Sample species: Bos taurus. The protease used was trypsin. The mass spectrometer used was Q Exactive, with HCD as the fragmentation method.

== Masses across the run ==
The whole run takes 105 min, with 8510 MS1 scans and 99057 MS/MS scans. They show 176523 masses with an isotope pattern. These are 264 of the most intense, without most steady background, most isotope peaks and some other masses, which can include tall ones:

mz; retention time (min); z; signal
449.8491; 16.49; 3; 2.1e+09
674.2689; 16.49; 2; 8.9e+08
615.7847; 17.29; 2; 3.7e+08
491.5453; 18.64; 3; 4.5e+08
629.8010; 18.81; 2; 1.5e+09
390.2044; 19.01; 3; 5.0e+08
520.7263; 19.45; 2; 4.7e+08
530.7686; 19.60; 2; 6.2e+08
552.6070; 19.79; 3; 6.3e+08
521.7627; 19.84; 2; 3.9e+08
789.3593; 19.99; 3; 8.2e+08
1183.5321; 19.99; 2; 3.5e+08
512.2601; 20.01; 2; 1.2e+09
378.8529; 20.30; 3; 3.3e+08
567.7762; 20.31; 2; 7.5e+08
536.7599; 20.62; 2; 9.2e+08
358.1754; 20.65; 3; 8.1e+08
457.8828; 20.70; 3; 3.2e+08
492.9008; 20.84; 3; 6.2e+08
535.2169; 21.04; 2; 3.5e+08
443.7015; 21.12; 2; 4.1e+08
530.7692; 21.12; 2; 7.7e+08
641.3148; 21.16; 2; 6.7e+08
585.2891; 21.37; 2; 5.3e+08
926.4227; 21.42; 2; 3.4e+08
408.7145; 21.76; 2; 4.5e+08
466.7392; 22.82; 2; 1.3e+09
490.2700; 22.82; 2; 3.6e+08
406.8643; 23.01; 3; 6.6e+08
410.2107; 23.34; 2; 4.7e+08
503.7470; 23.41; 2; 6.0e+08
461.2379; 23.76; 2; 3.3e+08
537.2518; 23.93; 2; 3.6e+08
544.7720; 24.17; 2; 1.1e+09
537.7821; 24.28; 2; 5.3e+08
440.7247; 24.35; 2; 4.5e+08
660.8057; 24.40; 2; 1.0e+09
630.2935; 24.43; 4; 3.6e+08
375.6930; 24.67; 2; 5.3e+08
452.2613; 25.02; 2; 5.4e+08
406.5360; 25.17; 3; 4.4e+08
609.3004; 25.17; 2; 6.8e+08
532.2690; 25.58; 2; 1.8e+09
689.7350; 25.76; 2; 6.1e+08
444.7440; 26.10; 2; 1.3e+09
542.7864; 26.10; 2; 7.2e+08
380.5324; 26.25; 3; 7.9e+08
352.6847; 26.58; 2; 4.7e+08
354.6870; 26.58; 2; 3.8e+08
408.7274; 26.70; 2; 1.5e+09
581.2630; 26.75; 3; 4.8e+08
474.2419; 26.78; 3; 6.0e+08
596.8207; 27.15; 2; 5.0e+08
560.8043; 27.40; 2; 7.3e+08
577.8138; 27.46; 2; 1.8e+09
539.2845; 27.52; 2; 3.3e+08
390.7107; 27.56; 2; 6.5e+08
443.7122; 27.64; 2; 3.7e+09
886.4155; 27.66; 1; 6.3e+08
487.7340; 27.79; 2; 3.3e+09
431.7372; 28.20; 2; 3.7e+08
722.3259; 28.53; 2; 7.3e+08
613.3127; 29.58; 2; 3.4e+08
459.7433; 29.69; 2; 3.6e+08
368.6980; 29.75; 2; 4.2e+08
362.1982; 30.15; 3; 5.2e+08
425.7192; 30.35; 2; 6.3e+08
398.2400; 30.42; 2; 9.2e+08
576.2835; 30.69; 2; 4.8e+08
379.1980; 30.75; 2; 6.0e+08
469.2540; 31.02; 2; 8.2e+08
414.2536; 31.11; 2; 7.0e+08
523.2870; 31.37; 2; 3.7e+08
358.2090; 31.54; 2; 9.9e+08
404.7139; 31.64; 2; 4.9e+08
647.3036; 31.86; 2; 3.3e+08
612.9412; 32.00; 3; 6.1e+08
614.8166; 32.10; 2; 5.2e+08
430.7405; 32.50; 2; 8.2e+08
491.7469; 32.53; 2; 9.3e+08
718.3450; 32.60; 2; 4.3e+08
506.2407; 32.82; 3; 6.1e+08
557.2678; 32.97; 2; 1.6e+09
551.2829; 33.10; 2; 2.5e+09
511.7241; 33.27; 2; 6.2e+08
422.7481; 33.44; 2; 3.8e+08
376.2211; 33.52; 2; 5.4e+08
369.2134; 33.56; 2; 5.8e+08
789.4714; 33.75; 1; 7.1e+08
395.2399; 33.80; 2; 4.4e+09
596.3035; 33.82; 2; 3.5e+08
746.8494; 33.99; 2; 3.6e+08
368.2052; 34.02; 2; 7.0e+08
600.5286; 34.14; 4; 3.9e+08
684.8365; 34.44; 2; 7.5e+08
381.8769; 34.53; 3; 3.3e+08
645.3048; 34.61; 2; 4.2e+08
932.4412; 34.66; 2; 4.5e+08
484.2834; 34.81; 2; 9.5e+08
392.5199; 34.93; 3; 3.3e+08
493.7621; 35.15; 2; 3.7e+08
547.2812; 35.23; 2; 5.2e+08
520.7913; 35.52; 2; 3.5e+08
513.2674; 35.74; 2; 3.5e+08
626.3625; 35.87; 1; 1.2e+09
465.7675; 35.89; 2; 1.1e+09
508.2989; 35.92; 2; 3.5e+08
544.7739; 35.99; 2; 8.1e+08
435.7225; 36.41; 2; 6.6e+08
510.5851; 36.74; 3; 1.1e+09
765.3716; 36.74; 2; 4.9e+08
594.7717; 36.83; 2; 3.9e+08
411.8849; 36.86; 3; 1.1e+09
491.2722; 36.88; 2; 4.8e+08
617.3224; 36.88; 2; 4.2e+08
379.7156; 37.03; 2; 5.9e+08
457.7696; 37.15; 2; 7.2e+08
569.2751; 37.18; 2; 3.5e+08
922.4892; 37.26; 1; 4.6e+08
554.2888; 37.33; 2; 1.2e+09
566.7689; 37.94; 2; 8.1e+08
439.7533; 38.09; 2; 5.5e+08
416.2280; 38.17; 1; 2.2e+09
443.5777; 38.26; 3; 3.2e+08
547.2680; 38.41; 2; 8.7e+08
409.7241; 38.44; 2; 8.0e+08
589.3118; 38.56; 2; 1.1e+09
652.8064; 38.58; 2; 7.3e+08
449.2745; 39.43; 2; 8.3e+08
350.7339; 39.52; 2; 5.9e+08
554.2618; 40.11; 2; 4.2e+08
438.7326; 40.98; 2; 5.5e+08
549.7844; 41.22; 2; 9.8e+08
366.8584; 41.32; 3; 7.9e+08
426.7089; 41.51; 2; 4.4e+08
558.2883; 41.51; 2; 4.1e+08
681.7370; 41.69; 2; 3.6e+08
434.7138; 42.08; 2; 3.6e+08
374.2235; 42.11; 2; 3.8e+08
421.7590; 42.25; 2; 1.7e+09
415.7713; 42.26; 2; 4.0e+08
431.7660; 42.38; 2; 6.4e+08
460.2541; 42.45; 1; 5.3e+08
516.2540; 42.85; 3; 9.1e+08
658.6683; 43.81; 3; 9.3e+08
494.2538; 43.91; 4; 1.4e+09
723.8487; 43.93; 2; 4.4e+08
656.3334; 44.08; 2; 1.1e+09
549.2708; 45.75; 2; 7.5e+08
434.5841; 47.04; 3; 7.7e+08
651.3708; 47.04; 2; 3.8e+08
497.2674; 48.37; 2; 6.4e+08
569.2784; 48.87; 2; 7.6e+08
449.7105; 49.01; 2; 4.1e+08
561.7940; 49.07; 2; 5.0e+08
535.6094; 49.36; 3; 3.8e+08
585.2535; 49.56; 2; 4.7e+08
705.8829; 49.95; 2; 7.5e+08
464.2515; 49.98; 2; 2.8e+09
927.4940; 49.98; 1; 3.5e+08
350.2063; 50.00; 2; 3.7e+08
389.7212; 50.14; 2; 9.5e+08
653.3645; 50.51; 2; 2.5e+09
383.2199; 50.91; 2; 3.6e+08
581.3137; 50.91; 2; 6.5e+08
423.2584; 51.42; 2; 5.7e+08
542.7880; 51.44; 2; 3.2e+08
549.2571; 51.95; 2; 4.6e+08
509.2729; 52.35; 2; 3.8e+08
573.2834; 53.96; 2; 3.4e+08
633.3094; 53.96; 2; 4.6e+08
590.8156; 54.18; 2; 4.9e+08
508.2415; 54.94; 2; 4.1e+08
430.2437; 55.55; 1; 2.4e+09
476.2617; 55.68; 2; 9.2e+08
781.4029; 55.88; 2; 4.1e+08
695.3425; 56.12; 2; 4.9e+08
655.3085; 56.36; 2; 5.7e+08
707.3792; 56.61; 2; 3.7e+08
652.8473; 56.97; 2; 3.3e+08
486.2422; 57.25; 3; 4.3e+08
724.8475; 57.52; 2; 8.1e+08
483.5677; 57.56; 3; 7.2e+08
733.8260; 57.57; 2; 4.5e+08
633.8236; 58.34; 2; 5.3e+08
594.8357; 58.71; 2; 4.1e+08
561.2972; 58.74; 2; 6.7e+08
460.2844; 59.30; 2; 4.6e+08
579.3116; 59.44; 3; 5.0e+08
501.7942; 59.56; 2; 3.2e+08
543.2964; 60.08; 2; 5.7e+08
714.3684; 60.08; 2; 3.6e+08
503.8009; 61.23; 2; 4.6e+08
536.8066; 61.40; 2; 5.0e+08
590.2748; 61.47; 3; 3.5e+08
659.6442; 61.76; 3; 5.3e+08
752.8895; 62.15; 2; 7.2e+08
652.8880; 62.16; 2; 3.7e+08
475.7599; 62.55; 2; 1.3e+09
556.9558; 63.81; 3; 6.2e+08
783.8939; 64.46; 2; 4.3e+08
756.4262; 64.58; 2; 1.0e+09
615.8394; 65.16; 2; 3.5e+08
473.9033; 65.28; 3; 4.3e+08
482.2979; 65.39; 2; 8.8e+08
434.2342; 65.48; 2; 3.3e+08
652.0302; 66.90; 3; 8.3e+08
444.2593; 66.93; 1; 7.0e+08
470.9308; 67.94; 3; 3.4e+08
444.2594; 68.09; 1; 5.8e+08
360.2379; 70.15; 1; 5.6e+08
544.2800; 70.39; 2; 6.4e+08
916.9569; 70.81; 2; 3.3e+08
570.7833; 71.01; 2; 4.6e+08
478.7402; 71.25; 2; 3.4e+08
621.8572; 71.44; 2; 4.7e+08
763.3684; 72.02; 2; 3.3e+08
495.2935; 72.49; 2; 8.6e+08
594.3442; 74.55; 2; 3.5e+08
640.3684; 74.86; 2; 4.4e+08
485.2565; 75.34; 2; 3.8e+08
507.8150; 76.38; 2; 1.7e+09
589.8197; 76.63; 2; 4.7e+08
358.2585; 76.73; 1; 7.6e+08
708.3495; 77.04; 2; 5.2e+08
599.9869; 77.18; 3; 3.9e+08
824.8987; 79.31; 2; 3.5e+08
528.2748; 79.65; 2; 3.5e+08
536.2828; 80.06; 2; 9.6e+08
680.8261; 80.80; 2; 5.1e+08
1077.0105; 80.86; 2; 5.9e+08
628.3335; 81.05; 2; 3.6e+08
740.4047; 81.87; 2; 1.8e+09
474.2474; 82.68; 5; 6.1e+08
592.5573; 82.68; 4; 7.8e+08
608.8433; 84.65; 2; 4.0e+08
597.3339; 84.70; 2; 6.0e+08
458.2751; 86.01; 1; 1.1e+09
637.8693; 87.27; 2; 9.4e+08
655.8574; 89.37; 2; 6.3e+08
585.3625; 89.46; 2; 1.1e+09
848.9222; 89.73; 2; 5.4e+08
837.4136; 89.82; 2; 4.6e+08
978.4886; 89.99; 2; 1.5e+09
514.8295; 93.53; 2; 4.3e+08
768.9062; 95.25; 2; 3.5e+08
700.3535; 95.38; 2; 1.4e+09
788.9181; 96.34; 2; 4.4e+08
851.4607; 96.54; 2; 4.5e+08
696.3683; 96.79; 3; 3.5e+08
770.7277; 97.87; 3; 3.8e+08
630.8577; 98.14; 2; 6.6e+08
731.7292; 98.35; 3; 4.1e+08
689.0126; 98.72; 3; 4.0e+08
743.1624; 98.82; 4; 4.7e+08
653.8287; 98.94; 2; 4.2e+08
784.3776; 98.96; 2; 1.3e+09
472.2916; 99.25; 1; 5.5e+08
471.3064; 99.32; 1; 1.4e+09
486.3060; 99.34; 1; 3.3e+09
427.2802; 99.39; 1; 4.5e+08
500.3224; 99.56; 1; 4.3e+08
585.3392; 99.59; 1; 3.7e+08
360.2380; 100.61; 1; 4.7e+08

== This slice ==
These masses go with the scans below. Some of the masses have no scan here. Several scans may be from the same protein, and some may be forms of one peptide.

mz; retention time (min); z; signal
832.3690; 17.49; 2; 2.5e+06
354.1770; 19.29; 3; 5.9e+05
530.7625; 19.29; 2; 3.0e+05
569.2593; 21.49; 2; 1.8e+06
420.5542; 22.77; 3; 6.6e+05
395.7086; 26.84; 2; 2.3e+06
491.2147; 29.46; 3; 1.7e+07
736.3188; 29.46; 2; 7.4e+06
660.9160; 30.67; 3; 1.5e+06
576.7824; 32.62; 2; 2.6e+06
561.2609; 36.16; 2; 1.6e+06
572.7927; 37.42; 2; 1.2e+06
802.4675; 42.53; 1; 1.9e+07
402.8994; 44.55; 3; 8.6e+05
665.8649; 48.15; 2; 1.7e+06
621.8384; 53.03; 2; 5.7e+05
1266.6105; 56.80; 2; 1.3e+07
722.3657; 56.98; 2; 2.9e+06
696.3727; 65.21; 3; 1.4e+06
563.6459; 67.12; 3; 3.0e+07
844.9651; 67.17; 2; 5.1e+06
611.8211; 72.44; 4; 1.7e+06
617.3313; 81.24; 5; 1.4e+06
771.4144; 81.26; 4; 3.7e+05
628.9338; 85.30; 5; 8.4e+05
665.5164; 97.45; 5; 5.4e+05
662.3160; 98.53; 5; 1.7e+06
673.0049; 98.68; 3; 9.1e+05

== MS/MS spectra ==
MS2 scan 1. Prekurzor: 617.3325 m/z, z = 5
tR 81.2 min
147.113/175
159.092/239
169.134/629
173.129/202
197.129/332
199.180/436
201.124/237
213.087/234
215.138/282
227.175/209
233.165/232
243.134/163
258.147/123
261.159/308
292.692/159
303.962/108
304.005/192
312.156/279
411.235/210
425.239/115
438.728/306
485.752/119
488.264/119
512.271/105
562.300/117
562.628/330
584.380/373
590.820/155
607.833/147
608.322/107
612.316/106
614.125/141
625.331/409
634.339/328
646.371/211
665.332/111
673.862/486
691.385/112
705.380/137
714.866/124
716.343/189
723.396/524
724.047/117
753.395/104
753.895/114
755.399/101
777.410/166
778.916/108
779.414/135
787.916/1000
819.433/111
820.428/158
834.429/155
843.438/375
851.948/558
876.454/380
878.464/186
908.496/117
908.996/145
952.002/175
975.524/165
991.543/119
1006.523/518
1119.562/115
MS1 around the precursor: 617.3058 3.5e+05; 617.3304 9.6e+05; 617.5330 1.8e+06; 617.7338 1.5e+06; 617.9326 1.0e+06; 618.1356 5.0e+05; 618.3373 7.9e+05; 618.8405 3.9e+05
Rank 1: PVDLSKWSGPLSLQEVDERPQHPLQVK
Chance of being right: 0.99
Marked peaks: 147.113 -> y1, 584.380 -> y5, 292.692 -> y5++, 411.235 -> y10+++, 673.862 -> y11++, 723.396 -> y12++, 787.916 -> y13++, 851.948 -> y14++, 908.496 -> y15++, 952.002 -> y16++, 197.129 -> b2, 312.156 -> b3, 425.239 -> b4, 512.271 -> b5, 485.752 -> b9++, 590.820 -> b11++, 634.339 -> b12++, 819.433 -> b15++, 607.833 -> y10-NH3++, 778.916 -> y13-H2O++, 779.414 -> y13-NH3++, 843.438 -> y14-NH3++, 625.331 -> b12-H2O++, 169.134 -> a2, 173.129 -> LS-CO internal, 201.124 -> LS internal, 159.092 -> imm W, 908.996 -> y15++ iso1

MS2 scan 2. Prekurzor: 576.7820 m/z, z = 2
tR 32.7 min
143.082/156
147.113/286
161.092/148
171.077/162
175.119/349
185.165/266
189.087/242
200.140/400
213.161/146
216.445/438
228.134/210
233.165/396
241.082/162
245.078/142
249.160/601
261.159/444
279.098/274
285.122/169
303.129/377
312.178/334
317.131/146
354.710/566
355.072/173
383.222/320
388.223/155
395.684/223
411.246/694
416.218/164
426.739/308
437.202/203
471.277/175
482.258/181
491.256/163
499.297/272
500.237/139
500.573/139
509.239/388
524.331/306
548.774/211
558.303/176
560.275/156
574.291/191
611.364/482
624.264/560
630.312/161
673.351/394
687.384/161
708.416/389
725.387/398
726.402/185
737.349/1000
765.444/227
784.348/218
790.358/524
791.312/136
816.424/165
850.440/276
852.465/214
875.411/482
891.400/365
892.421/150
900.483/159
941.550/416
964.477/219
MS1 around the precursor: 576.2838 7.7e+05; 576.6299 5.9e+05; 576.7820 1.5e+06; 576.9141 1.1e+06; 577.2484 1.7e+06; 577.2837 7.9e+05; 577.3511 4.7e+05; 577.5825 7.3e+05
Rank 1: STNILDTM[Oxidation]NK
Chance of being right: 0.99
Marked peaks: 147.113 -> y1, 261.159 -> y2, 509.239 -> y4, 624.264 -> y5, 737.349 -> y6, 850.440 -> y7, 964.477 -> y8, 189.087 -> b2, 303.129 -> b3, 416.218 -> b4, 892.421 -> b8, 673.351 -> y6-CH4SO, 900.483 -> y8-CH4SO, 171.077 -> b2-H2O, 285.122 -> b3-H2O, 161.092 -> a2

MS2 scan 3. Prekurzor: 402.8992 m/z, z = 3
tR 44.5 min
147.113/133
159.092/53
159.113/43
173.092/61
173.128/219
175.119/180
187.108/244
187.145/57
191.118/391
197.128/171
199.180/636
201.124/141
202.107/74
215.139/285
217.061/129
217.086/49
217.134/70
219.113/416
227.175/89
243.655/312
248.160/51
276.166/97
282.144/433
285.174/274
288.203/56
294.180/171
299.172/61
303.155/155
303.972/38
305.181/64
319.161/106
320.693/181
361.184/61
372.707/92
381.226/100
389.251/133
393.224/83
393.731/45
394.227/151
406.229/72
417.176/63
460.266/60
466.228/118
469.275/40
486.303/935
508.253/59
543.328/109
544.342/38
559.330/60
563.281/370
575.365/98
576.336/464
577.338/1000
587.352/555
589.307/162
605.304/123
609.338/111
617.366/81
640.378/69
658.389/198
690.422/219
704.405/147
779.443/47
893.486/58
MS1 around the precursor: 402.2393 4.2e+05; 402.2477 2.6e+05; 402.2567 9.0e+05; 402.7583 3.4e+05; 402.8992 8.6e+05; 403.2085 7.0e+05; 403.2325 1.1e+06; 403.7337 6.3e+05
Rank 1: LTVNGIVEPHK
Chance of being right: 0.90
Marked peaks: 147.113 -> y1, 381.226 -> y3, 191.118 -> y3++, 609.338 -> y5, 779.443 -> y7, 893.486 -> y8, 215.139 -> b2, 704.405 -> y6-H2O, 197.128 -> b2-H2O, 187.145 -> a2
Apparently also in the isolation window: FATPLTR/2 at m/z 403.23, with 175.119 -> y1, 219.113 -> b2, 276.166 -> y2, 389.251 -> y3, 486.303 -> y4, 587.352 -> y5, 658.389 -> y6

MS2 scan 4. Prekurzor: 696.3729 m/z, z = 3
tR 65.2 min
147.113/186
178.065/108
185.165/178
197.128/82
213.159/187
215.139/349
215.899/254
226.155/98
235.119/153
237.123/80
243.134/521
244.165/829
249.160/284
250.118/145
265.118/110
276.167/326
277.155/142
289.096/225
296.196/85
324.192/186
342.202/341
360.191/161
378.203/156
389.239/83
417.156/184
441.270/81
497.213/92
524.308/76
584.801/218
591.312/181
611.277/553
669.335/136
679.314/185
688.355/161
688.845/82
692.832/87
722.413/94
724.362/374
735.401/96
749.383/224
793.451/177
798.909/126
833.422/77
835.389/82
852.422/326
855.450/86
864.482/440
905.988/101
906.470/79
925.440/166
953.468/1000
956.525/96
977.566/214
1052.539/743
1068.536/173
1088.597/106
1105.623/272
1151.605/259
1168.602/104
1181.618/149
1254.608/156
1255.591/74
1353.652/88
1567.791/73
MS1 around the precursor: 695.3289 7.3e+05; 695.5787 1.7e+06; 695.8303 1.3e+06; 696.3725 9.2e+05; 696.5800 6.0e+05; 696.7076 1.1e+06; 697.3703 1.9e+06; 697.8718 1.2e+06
Rank 1: LYTLVLTDPDAPSRK[Carboxymethyl]DPK
Chance of being right: 0.65
Marked peaks: 147.113 -> y1, 244.165 -> y2, 956.525 -> y8, 1168.602 -> y10, 584.801 -> y10++, 692.832 -> y12++, 749.383 -> y13++, 798.909 -> y14++, 855.450 -> y15++, 905.988 -> y16++, 277.155 -> b2, 378.203 -> b3, 226.155 -> y2-H2O, 360.191 -> b3-H2O, 249.160 -> a2

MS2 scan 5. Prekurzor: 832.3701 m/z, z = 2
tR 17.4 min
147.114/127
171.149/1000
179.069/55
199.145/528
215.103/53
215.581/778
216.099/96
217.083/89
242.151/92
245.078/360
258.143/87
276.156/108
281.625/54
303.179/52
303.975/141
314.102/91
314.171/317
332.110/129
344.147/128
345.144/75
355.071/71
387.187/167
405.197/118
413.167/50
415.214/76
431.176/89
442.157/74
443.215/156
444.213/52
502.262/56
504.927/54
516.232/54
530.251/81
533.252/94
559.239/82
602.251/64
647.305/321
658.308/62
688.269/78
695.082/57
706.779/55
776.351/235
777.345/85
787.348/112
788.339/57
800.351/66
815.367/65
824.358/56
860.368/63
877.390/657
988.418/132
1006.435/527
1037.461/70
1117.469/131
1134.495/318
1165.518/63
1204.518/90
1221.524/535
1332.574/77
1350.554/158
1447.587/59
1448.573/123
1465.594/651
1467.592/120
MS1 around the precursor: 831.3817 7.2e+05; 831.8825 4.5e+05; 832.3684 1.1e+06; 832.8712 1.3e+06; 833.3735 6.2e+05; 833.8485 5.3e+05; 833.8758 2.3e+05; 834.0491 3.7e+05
Rank 1: VVDESQETENQEEK
Chance of being right: 0.99
Marked peaks: 147.114 -> y1, 276.156 -> y2, 405.197 -> y3, 533.252 -> y4, 647.305 -> y5, 776.351 -> y6, 877.390 -> y7, 1006.435 -> y8, 1134.495 -> y9, 1221.524 -> y10, 1350.554 -> y11, 1465.594 -> y12, 199.145 -> b2, 314.171 -> b3, 443.215 -> b4, 530.251 -> b5, 658.308 -> b6, 787.348 -> b7, 258.143 -> y2-H2O, 387.187 -> y3-H2O, 516.232 -> y4-NH3, 860.368 -> y7-NH3, 988.418 -> y8-H2O, 1117.469 -> y9-NH3, 559.239 -> y9-NH3++, 1332.574 -> y11-H2O, 1447.587 -> y12-H2O, 1448.573 -> y12-NH3, 171.149 -> a2, 215.103 -> VD internal, 216.099 -> SQ internal, 217.083 -> ES internal, 245.078 -> DE internal, 314.102 -> DES-H2O internal, 332.110 -> DES internal, 344.147 -> VDE internal, 345.144 -> ESQ internal, 431.176 -> VDES internal

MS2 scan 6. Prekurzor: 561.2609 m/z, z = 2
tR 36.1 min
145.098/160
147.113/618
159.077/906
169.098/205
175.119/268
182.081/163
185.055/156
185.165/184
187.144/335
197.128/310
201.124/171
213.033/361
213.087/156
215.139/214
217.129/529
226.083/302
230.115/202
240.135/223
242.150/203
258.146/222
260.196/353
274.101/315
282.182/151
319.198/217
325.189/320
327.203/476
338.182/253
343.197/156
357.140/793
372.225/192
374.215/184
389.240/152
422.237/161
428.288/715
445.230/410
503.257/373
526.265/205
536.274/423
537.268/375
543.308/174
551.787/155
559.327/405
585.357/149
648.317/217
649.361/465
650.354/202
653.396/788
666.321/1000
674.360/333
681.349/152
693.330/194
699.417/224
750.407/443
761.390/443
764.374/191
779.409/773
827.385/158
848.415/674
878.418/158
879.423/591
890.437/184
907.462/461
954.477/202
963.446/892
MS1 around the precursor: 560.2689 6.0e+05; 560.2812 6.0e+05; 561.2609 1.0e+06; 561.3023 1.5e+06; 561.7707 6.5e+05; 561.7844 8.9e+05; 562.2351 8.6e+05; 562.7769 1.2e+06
Rank 1: SADSSDMPALK
Chance of being right: 0.99
Marked peaks: 147.113 -> y1, 260.196 -> y2, 428.288 -> y4, 559.327 -> y5, 674.360 -> y6, 761.390 -> y7, 848.415 -> y8, 963.446 -> y9, 159.077 -> b2, 274.101 -> b3, 282.182 -> PAL internal
Apparently also in the isolation window: LTQLYEQAR/2 at m/z 561.30, with 175.119 -> y1, 215.139 -> b2, 343.197 -> b3, 374.215 -> y3, 503.257 -> y4, 666.321 -> y5, 779.409 -> y6, 907.462 -> y7

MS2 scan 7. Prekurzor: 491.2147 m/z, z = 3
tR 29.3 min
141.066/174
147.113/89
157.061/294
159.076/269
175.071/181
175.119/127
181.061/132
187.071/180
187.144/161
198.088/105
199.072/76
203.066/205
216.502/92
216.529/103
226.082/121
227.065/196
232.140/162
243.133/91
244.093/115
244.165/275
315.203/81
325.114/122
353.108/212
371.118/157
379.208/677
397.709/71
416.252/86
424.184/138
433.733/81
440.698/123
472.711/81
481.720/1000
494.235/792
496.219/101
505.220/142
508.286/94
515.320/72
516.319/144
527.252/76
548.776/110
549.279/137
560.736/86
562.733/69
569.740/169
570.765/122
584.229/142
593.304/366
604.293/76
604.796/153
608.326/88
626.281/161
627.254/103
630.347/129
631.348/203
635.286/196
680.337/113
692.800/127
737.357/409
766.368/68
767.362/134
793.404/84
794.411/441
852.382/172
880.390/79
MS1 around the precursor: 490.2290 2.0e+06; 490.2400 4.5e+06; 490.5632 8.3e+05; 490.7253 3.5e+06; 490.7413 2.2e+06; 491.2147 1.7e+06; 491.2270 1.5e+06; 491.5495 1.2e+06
Rank 1: SDEDQDRVHEEL
Chance of being right: 0.90
Marked peaks: 570.765 -> y9++, 635.286 -> y10++, 692.800 -> y11++, 203.066 -> b2, 243.133 -> y2-H2O, 626.281 -> y10-H2O++, 175.071 -> a2
Apparently also in the isolation window: QDGSVDFGR/2 at m/z 490.73, with 175.119 -> y1, 232.140 -> y2, 244.093 -> b2, 379.208 -> y3, 494.235 -> y4, 593.304 -> y5, 680.337 -> y6, 737.357 -> y7, 852.382 -> y8

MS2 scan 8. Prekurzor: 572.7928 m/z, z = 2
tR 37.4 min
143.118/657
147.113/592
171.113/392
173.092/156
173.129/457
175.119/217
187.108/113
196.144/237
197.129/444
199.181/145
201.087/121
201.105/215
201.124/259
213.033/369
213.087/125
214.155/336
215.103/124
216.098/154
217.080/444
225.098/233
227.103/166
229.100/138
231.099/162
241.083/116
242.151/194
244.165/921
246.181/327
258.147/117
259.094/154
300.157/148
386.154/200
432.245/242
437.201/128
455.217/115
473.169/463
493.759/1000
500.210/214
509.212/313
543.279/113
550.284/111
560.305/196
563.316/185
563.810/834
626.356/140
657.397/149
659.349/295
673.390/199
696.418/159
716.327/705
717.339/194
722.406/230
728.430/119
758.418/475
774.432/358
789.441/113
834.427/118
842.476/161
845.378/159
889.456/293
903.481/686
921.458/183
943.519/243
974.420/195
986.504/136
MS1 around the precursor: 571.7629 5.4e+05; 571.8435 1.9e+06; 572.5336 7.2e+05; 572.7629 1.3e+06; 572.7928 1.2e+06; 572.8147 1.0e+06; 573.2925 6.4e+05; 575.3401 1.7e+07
Rank 1: SAPMVNDGVVR
Chance of being right: 0.90
Marked peaks: 175.119 -> y1, 659.349 -> y6, 758.418 -> y7, 889.456 -> y8, 986.504 -> y9, 493.759 -> y9++
Apparently also in the isolation window: SITNASAAIAPK/2 at m/z 572.32, with 147.113 -> y1, 201.124 -> b2, 244.165 -> y2, 657.397 -> y7, 728.430 -> y8, 842.476 -> y9, 943.519 -> y10

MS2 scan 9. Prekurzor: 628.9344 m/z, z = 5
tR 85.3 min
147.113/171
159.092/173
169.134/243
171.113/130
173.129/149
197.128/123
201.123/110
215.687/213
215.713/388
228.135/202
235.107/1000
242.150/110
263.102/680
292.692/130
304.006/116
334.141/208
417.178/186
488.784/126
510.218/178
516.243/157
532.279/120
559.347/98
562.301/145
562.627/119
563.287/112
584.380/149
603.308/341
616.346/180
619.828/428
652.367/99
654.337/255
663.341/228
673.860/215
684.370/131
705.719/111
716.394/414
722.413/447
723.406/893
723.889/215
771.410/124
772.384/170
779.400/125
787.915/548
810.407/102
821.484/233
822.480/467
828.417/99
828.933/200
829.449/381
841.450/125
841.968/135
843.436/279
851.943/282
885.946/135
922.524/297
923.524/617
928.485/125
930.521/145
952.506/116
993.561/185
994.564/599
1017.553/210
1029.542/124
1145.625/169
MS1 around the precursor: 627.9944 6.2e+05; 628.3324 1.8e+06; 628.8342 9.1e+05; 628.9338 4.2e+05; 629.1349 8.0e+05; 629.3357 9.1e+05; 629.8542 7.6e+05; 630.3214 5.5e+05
Rank 1: PVDLSK[Carboxymethyl]WSGPLSLQEVDERPQHPLQVK
Chance of being right: 0.35
Marked peaks: 147.113 -> y1, 584.380 -> y5, 292.692 -> y5++, 616.346 -> y10++, 673.860 -> y11++, 723.406 -> y12++, 787.915 -> y13++, 851.943 -> y14++, 197.128 -> b2, 563.287 -> b10++, 619.828 -> b11++, 663.341 -> b12++, 779.400 -> y13-NH3++, 843.436 -> y14-NH3++, 654.337 -> b12-H2O++, 169.134 -> a2, 159.092 -> imm W

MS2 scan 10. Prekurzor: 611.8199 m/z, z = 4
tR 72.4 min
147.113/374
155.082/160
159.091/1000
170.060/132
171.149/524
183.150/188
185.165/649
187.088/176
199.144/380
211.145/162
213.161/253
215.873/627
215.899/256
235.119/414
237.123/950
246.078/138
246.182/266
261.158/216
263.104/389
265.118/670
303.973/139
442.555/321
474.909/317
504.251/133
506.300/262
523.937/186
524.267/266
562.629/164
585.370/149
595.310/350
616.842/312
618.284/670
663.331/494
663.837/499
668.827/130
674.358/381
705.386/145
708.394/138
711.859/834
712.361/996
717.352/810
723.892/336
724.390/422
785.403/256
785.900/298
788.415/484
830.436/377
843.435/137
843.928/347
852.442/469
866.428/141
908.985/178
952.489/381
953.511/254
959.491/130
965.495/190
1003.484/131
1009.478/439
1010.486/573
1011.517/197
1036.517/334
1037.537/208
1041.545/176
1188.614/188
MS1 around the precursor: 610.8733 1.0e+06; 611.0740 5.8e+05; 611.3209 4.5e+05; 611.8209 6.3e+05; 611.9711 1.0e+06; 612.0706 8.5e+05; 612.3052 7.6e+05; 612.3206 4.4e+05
Rank 1: WSGPLSLQEVDERPQHPLQ[Deamidated]VK
Chance of being right: 0.80
Runners-up: WSGPLSLQEVDERPQ[Deamidated]HPLQVK (0.10)
The doubt is over which residue is modified.
Marked peaks (first sequence): 147.113 -> y1, 246.182 -> y2, 585.370 -> y5, 616.842 -> y10++, 674.358 -> y11++, 723.892 -> y12++, 788.415 -> y13++, 852.442 -> y14++, 908.985 -> y15++, 705.386 -> y18+++, 724.390 -> y19+++, 843.435 -> y14-H2O++, 843.928 -> y14-NH3++, 159.091 -> imm W

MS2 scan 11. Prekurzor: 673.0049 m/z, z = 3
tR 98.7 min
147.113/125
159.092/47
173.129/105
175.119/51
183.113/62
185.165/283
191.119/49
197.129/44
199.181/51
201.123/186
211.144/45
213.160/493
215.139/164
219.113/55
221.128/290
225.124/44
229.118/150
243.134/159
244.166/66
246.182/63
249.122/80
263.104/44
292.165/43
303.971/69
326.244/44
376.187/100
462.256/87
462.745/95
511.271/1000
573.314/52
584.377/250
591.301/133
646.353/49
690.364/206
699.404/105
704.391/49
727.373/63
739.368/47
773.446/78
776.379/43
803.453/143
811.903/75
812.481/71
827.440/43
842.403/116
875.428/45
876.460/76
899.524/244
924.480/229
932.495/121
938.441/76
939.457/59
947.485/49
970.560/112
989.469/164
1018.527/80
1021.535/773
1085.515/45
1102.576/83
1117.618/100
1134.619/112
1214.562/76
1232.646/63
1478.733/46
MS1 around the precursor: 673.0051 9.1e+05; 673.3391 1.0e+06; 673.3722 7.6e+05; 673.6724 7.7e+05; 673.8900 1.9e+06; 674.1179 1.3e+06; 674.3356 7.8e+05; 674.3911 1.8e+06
Rank 1: TFYKPDWFEIVESEVK
Chance of being right: 0.99
Marked peaks: 147.113 -> y1, 246.182 -> y2, 462.256 -> y4, 591.301 -> y5, 690.364 -> y6, 803.453 -> y7, 932.495 -> y8, 739.368 -> y12++, 249.122 -> b2, 938.441 -> b7, 1085.515 -> b8, 1214.562 -> b9, 221.128 -> a2, 159.092 -> imm W
Apparently also in the isolation window: IVIPPFLAYGEK/2 at m/z 673.89, with 213.160 -> b2, 326.244 -> b3, 924.480 -> y8, 1021.535 -> y9, 1134.619 -> y10

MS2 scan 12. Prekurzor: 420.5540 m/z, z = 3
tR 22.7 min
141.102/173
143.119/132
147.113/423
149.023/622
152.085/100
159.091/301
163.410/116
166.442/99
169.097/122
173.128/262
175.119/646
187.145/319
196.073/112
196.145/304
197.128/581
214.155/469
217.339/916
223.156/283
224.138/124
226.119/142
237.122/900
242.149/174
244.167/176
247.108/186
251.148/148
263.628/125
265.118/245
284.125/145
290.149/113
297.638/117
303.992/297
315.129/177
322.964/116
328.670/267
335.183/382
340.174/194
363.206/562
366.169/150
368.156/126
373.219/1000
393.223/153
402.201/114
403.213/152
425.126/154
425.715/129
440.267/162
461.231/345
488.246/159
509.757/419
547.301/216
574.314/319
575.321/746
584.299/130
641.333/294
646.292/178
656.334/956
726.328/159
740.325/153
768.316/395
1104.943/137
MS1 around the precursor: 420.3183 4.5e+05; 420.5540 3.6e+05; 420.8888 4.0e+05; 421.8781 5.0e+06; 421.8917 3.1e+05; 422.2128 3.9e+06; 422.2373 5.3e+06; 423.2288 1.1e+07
Rank 1: QLPAGHPADPTR
Chance of being right: 0.99
Marked peaks: 175.119 -> y1, 373.219 -> y3, 488.246 -> y4, 656.334 -> y6, 328.670 -> y6++, 425.715 -> y8++, 461.231 -> y9++, 509.757 -> y10++, 340.174 -> y10+++, 242.149 -> b2, 224.138 -> b2-H2O, 214.155 -> a2, 226.119 -> PAG internal, 284.125 -> PAD internal

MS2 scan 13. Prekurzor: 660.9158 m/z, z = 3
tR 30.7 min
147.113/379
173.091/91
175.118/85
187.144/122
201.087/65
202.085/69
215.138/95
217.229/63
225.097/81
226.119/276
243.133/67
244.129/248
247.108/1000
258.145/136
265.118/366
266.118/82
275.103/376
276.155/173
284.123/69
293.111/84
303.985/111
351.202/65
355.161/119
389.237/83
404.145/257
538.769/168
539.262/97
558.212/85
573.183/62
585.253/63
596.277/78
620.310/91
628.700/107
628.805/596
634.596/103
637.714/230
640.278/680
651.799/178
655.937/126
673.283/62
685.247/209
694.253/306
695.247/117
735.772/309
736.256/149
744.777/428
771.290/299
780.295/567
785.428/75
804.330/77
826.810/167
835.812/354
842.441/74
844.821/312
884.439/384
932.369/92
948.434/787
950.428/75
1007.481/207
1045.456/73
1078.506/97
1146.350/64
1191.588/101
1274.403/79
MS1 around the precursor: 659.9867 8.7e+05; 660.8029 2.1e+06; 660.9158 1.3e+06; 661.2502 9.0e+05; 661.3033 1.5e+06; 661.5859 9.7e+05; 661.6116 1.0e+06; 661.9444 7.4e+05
Rank 1: no reliable match

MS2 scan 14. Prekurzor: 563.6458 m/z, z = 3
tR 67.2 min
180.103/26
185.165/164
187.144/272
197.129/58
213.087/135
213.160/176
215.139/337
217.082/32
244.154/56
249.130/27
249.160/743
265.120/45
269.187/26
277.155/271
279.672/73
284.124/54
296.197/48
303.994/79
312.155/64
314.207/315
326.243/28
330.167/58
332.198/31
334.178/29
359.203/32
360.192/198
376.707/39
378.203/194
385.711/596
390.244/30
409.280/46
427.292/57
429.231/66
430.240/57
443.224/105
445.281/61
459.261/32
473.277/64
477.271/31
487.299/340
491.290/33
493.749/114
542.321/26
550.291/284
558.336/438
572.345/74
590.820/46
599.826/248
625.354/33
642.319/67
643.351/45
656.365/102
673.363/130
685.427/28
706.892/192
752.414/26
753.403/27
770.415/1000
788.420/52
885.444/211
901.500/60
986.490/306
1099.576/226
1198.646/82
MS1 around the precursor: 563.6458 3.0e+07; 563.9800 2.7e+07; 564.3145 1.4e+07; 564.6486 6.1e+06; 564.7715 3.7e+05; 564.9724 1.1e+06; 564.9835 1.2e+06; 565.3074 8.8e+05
Rank 1: LYTLVLTDPDAPSRK
Chance of being right: 0.99
Marked peaks: 390.244 -> y3, 487.299 -> y4, 244.154 -> y4++, 558.336 -> y5, 279.672 -> y5++, 673.363 -> y6, 770.415 -> y7, 385.711 -> y7++, 885.444 -> y8, 443.224 -> y8++, 986.490 -> y9, 493.749 -> y9++, 1099.576 -> y10, 550.291 -> y10++, 1198.646 -> y11, 599.826 -> y11++, 656.365 -> y12++, 706.892 -> y13++, 788.420 -> y14++, 277.155 -> b2, 378.203 -> b3, 491.290 -> b4, 376.707 -> y7-H2O++, 590.820 -> y11-H2O++, 360.192 -> b3-H2O, 473.277 -> b4-H2O, 572.345 -> b5-H2O, 685.427 -> b6-H2O, 901.500 -> b8-H2O, 249.160 -> a2, 185.165 -> LV-CO internal, 187.144 -> TL-CO internal, 197.129 -> TL-H2O internal, 213.087 -> DP internal, 213.160 -> LV internal, 215.139 -> TL internal, 217.082 -> TD internal, 265.120 -> YT internal, 284.124 -> PDA internal, 296.197 -> TLV-H2O internal, 312.155 -> LTD-H2O internal, 314.207 -> TLV internal, 326.243 -> LVL internal, 330.167 -> LTD internal, 427.292 -> TLVL internal, 477.271 -> YTLV internal

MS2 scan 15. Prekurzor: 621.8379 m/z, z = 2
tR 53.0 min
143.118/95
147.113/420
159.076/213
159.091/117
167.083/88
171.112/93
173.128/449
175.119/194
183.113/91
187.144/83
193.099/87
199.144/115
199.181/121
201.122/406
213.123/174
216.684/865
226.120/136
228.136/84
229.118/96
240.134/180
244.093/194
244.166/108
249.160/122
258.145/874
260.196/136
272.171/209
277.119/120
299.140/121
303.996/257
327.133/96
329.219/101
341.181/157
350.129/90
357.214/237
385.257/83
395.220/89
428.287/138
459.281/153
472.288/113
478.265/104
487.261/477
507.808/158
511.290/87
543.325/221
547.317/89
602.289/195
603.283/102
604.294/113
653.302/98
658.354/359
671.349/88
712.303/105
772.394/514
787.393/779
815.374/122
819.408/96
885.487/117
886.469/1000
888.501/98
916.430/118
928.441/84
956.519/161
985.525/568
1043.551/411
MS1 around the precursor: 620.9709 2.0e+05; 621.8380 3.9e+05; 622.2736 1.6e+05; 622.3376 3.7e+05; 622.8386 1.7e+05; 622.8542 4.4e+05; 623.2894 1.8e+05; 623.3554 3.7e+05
Rank 1: TGVVVEDASLPR
Chance of being right: 0.99
Marked peaks: 175.119 -> y1, 272.171 -> y2, 385.257 -> y3, 472.288 -> y4, 543.325 -> y5, 658.354 -> y6, 787.393 -> y7, 886.469 -> y8, 985.525 -> y9, 159.076 -> b2, 258.145 -> b3, 357.214 -> b4, 240.134 -> b3-H2O, 329.219 -> a4
Apparently also in the isolation window: TVSALGLDPSGAR/2 at m/z 622.34, with 201.122 -> b2, 487.261 -> y5, 602.289 -> y6, 772.394 -> y8, 956.519 -> y10, 1043.551 -> y11

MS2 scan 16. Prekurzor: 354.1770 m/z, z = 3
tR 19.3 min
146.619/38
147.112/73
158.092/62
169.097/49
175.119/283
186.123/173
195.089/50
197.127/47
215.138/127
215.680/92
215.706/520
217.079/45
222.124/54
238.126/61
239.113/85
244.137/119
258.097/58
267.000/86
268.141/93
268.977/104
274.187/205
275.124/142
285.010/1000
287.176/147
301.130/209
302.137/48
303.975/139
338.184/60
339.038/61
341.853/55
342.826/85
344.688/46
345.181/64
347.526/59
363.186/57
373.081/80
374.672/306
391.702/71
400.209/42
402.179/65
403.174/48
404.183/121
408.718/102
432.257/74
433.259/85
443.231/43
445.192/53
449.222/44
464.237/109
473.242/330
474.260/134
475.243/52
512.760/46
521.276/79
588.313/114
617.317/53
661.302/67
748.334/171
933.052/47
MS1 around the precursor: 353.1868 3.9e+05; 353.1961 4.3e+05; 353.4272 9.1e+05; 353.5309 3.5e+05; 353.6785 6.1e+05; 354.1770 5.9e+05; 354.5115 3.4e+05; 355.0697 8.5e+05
Rank 1: NVVSGEHYR
Chance of being right: 0.99
Marked peaks: 175.119 -> y1, 338.184 -> y2, 475.243 -> y3, 238.126 -> y3++, 661.302 -> y5, 748.334 -> y6, 374.672 -> y6++, 158.092 -> y1-NH3, 186.123 -> a2

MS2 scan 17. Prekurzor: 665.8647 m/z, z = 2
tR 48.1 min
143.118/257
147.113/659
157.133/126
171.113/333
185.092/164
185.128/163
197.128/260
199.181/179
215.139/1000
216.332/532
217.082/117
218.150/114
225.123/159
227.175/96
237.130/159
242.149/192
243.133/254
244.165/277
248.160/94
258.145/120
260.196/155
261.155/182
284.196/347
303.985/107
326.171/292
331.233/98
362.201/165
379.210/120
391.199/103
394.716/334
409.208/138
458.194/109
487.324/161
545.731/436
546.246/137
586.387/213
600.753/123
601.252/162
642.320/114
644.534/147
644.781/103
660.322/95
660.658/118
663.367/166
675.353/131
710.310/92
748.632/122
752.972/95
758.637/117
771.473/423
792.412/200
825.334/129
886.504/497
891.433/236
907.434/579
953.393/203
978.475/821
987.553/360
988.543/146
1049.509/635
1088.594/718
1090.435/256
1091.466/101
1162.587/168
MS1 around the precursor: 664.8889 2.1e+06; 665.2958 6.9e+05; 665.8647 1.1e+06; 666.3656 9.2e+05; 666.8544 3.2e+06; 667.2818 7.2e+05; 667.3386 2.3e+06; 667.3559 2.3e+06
Rank 1: EITTDGQVQVLK
Chance of being right: 0.99
Marked peaks: 147.113 -> y1, 260.196 -> y2, 487.324 -> y4, 586.387 -> y5, 771.473 -> y7, 886.504 -> y8, 987.553 -> y9, 1088.594 -> y10, 243.133 -> b2, 225.123 -> b2-H2O, 326.171 -> b3-H2O, 215.139 -> a2
Apparently also in the isolation window: GILAADESTGSIAK/2 at m/z 666.85, with 171.113 -> b2, 218.150 -> y2, 284.196 -> b3, 331.233 -> y3, 663.367 -> y7, 792.412 -> y8, 907.434 -> y9, 978.475 -> y10, 1049.509 -> y11

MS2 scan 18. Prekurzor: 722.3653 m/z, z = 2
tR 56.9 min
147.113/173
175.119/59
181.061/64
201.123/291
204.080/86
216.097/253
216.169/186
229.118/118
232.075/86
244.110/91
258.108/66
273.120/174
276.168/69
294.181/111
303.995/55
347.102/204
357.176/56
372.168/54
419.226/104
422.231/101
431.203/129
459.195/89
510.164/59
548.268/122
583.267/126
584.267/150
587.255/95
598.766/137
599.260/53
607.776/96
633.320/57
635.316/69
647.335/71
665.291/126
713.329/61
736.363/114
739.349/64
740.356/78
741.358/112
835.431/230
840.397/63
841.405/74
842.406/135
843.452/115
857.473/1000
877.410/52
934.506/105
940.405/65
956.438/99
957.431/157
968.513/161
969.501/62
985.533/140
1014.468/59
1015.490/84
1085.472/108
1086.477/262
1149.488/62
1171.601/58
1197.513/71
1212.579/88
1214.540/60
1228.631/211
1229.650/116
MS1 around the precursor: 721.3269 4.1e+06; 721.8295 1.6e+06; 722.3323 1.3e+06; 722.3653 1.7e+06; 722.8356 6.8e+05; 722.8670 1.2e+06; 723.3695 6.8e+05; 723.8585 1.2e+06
Rank 1: SQGWQPLVEGAGSK
Chance of being right: 0.75
Marked peaks: 147.113 -> y1, 419.226 -> y5, 548.268 -> y6, 647.335 -> y7, 857.473 -> y9, 985.533 -> y10, 1171.601 -> y11, 1228.631 -> y12, 216.097 -> b2, 273.120 -> b3, 459.195 -> b4, 587.255 -> b5, 968.513 -> y10-NH3, 431.203 -> a4, 258.108 -> EGA internal, 357.176 -> VEGA internal, 372.168 -> QGW internal

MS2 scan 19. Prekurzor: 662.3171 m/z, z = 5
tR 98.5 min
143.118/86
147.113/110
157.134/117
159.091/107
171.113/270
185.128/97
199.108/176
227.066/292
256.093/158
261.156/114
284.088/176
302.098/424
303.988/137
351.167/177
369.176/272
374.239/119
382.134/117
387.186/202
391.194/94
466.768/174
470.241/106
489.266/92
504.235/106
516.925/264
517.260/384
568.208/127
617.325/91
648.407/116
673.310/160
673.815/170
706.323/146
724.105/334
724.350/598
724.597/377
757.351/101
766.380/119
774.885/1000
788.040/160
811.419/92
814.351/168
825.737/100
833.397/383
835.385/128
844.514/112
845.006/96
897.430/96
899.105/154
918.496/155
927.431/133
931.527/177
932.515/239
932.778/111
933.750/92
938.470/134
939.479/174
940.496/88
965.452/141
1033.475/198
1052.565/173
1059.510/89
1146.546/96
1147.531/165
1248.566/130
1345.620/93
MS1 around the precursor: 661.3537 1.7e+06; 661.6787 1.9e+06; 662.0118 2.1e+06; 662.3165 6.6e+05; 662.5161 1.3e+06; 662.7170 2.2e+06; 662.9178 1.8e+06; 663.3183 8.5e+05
Rank 1: EDGLPTGYLFVWHEDPPAHLFEHMDLNK
Chance of being right: 0.90
Marked peaks: 147.113 -> y1, 261.156 -> y2, 374.239 -> y3, 489.266 -> y4, 1033.475 -> y8, 774.885 -> y13++, 516.925 -> y13+++, 965.452 -> y16++, 788.040 -> y19+++, 825.737 -> y20+++, 899.105 -> y22+++, 932.778 -> y23+++, 302.098 -> b3, 227.066 -> b2-H2O, 284.088 -> b3-H2O, 382.134 -> HED internal, 159.091 -> imm W, 517.260 -> y13+++ iso1

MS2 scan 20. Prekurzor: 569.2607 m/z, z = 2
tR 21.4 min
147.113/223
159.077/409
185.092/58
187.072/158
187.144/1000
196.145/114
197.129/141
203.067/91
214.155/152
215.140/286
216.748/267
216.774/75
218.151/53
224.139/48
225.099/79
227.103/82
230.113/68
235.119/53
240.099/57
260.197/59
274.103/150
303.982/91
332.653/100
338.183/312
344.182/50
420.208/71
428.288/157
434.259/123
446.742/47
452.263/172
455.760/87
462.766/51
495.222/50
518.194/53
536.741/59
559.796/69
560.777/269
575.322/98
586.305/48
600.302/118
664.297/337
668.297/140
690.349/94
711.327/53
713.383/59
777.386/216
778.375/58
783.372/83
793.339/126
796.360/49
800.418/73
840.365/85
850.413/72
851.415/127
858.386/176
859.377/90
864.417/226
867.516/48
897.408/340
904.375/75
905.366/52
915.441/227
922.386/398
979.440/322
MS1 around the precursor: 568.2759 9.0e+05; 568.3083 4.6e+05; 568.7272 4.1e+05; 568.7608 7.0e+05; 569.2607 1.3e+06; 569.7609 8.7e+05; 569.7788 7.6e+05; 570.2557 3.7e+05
Against scan 6, this peptide measures about 16.00 Da heavier. Shared peaks include scan 6's b2, b3, y1, y2 and y4. Moved by the same mass: scan 6's y5 to 575.322, y6 to 690.349, y7 to 777.386, y8 to 864.417, y9 to 979.440.
Rank 1: SADSSDM[Oxidation]PALK
Chance of being right: 0.99
Marked peaks: 147.113 -> y1, 260.197 -> y2, 428.288 -> y4, 575.322 -> y5, 690.349 -> y6, 777.386 -> y7, 864.417 -> y8, 979.440 -> y9, 159.077 -> b2, 274.103 -> b3, 713.383 -> y7-CH4SO, 800.418 -> y8-CH4SO, 915.441 -> y9-CH4SO

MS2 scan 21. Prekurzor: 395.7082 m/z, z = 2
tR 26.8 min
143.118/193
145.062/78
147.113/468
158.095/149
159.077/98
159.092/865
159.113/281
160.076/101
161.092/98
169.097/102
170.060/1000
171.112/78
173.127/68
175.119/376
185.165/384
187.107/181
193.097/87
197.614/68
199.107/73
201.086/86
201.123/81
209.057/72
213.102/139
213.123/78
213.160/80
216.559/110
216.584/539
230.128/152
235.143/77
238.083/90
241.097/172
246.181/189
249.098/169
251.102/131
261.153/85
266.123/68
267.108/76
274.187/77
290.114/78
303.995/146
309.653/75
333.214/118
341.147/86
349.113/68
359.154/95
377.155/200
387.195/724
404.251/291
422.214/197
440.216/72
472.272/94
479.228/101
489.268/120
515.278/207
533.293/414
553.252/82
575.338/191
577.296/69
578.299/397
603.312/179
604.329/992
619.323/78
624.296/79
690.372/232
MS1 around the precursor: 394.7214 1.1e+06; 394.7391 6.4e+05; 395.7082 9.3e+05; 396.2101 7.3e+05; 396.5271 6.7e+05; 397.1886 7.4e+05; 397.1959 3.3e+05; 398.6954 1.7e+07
Rank 1: WAEASVK
Chance of being right: 0.99
Marked peaks: 147.113 -> y1, 246.181 -> y2, 333.214 -> y3, 404.251 -> y4, 533.293 -> y5, 604.329 -> y6, 515.278 -> y5-H2O, 230.128 -> a2, 387.195 -> precursor-NH3++, 359.154 -> AEAS internal, 159.092 -> imm W

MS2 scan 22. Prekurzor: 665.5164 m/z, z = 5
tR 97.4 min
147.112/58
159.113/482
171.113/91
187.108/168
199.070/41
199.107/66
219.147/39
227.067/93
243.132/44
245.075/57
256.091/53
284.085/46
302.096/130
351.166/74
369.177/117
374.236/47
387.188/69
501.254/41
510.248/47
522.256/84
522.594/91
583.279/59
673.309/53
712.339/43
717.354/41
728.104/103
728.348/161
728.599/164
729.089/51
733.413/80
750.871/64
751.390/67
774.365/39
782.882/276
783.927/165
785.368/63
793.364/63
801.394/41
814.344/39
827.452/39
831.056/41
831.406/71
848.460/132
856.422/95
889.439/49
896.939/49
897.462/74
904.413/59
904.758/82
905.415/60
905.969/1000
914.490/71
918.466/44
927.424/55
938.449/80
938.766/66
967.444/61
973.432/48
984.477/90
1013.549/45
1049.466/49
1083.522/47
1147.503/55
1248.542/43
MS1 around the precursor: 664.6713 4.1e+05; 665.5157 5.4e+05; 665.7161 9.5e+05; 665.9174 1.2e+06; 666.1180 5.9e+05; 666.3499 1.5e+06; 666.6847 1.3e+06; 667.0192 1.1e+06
Against scan 19, this peptide measures about 16.00 Da heavier. The peaks in common include scan 19's b3, y1 and y3. Moved by the same mass, divided by the ion's charge: scan 19's y8 to 1049.466, y13++ to 782.882, y13+++ to 522.256, y16++ to 973.432, y19+++ to 793.364.
Rank 1: EDGLPTGYLFVWHEDPPAHLFEHM[Oxidation]DLNK
Chance of being right: 0.90
Marked peaks: 147.112 -> y1, 374.236 -> y3, 387.188 -> y6++, 1049.466 -> y8, 782.882 -> y13++, 522.256 -> y13+++, 973.432 -> y16++, 793.364 -> y19+++, 831.056 -> y20+++, 904.413 -> y22+++, 245.075 -> b2, 302.096 -> b3, 774.365 -> y13-NH3++, 227.067 -> b2-H2O, 284.085 -> b3-H2O, 522.594 -> y13+++ iso1
Apparently also in the isolation window: SVDETLRLVQAFQFTDK/3 at m/z 666.35, with 187.108 -> b2, 510.248 -> y4, 914.490 -> b8, 984.477 -> y8, 1013.549 -> b9

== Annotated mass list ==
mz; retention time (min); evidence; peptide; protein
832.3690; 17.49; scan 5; VVDESQETENQEEK; WDHD1
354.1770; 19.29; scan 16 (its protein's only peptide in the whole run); NVVSGEHYR; TMEM259 (rests on one peptide)
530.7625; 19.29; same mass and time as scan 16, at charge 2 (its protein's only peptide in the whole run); NVVSGEHYR; TMEM259 (rests on one peptide)
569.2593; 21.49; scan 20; SADSSDM[Oxidation]PALK; WDHD1
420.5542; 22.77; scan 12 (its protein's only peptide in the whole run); QLPAGHPADPTR; TNFAIP3 (rests on one peptide)
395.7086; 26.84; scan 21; WAEASVK; IFT43
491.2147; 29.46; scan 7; SDEDQDRVHEEL; FKBP10
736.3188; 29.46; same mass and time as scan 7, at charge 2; SDEDQDRVHEEL; FKBP10
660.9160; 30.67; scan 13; not assigned; -
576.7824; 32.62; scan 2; STNILDTM[Oxidation]NK; WDHD1
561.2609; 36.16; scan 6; SADSSDMPALK; WDHD1
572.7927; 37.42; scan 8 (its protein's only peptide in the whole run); SAPMVNDGVVR; GRSF1 (rests on one peptide)
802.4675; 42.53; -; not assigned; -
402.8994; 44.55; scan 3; LTVNGIVEPHK; IPO11
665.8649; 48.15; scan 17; EITTDGQVQVLK; IPO11
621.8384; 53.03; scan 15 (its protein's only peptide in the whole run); TGVVVEDASLPR; IRS1 (rests on one peptide)
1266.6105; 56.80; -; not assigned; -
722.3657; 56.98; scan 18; SQGWQPLVEGAGSK (uncertain); -
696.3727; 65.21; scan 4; LYTLVLTDPDAPSRK[Carboxymethyl]DPK (uncertain); PEBP1, if the peptide is right
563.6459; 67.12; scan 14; LYTLVLTDPDAPSRK; PEBP1
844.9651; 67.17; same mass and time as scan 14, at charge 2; LYTLVLTDPDAPSRK; PEBP1
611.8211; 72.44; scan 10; WSGPLSLQEVDERPQHPLQ[Deamidated]VK (site uncertain); PEBP1
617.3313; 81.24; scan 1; PVDLSKWSGPLSLQEVDERPQHPLQVK; PEBP1
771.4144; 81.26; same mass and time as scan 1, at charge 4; PVDLSKWSGPLSLQEVDERPQHPLQVK; PEBP1
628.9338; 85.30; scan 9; PVDLSK[Carboxymethyl]WSGPLSLQEVDERPQHPLQVK (only a guess); PEBP1, if the peptide is right
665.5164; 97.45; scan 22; EDGLPTGYLFVWHEDPPAHLFEHM[Oxidation]DLNK; FKBP10
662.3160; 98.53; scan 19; EDGLPTGYLFVWHEDPPAHLFEHMDLNK; FKBP10
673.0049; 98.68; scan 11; TFYKPDWFEIVESEVK; PDPR

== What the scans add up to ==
- Scans 1, 10 and 14: 3 peptides of Phosphatidylethanolamine-binding protein 1 (PEBP1, P13696). These scans cover residues 2-28 and 63-77 of its 187 residues. Scans 4 and 9 may belong here too.
- Scans 2, 5, 6 and 20: 3 peptides of WD repeat and HMG-box DNA-binding protein 1 (WDHD1, E1B7F5). These scans cover residues 889-899, 932-941 and 1085-1098 of its 1127 residues.
- Scans 3 and 17: 2 peptides of Importin-11 (IPO11, E1BEW3). These scans cover residues 221-231 and 739-750 of its 975 residues.
- Scans 7, 19 and 22: 2 peptides of Peptidyl-prolyl cis-trans isomerase FKBP10 (FKBP10, Q2HJ89). These scans cover residues 487-514 and 572-583 of its 583 residues.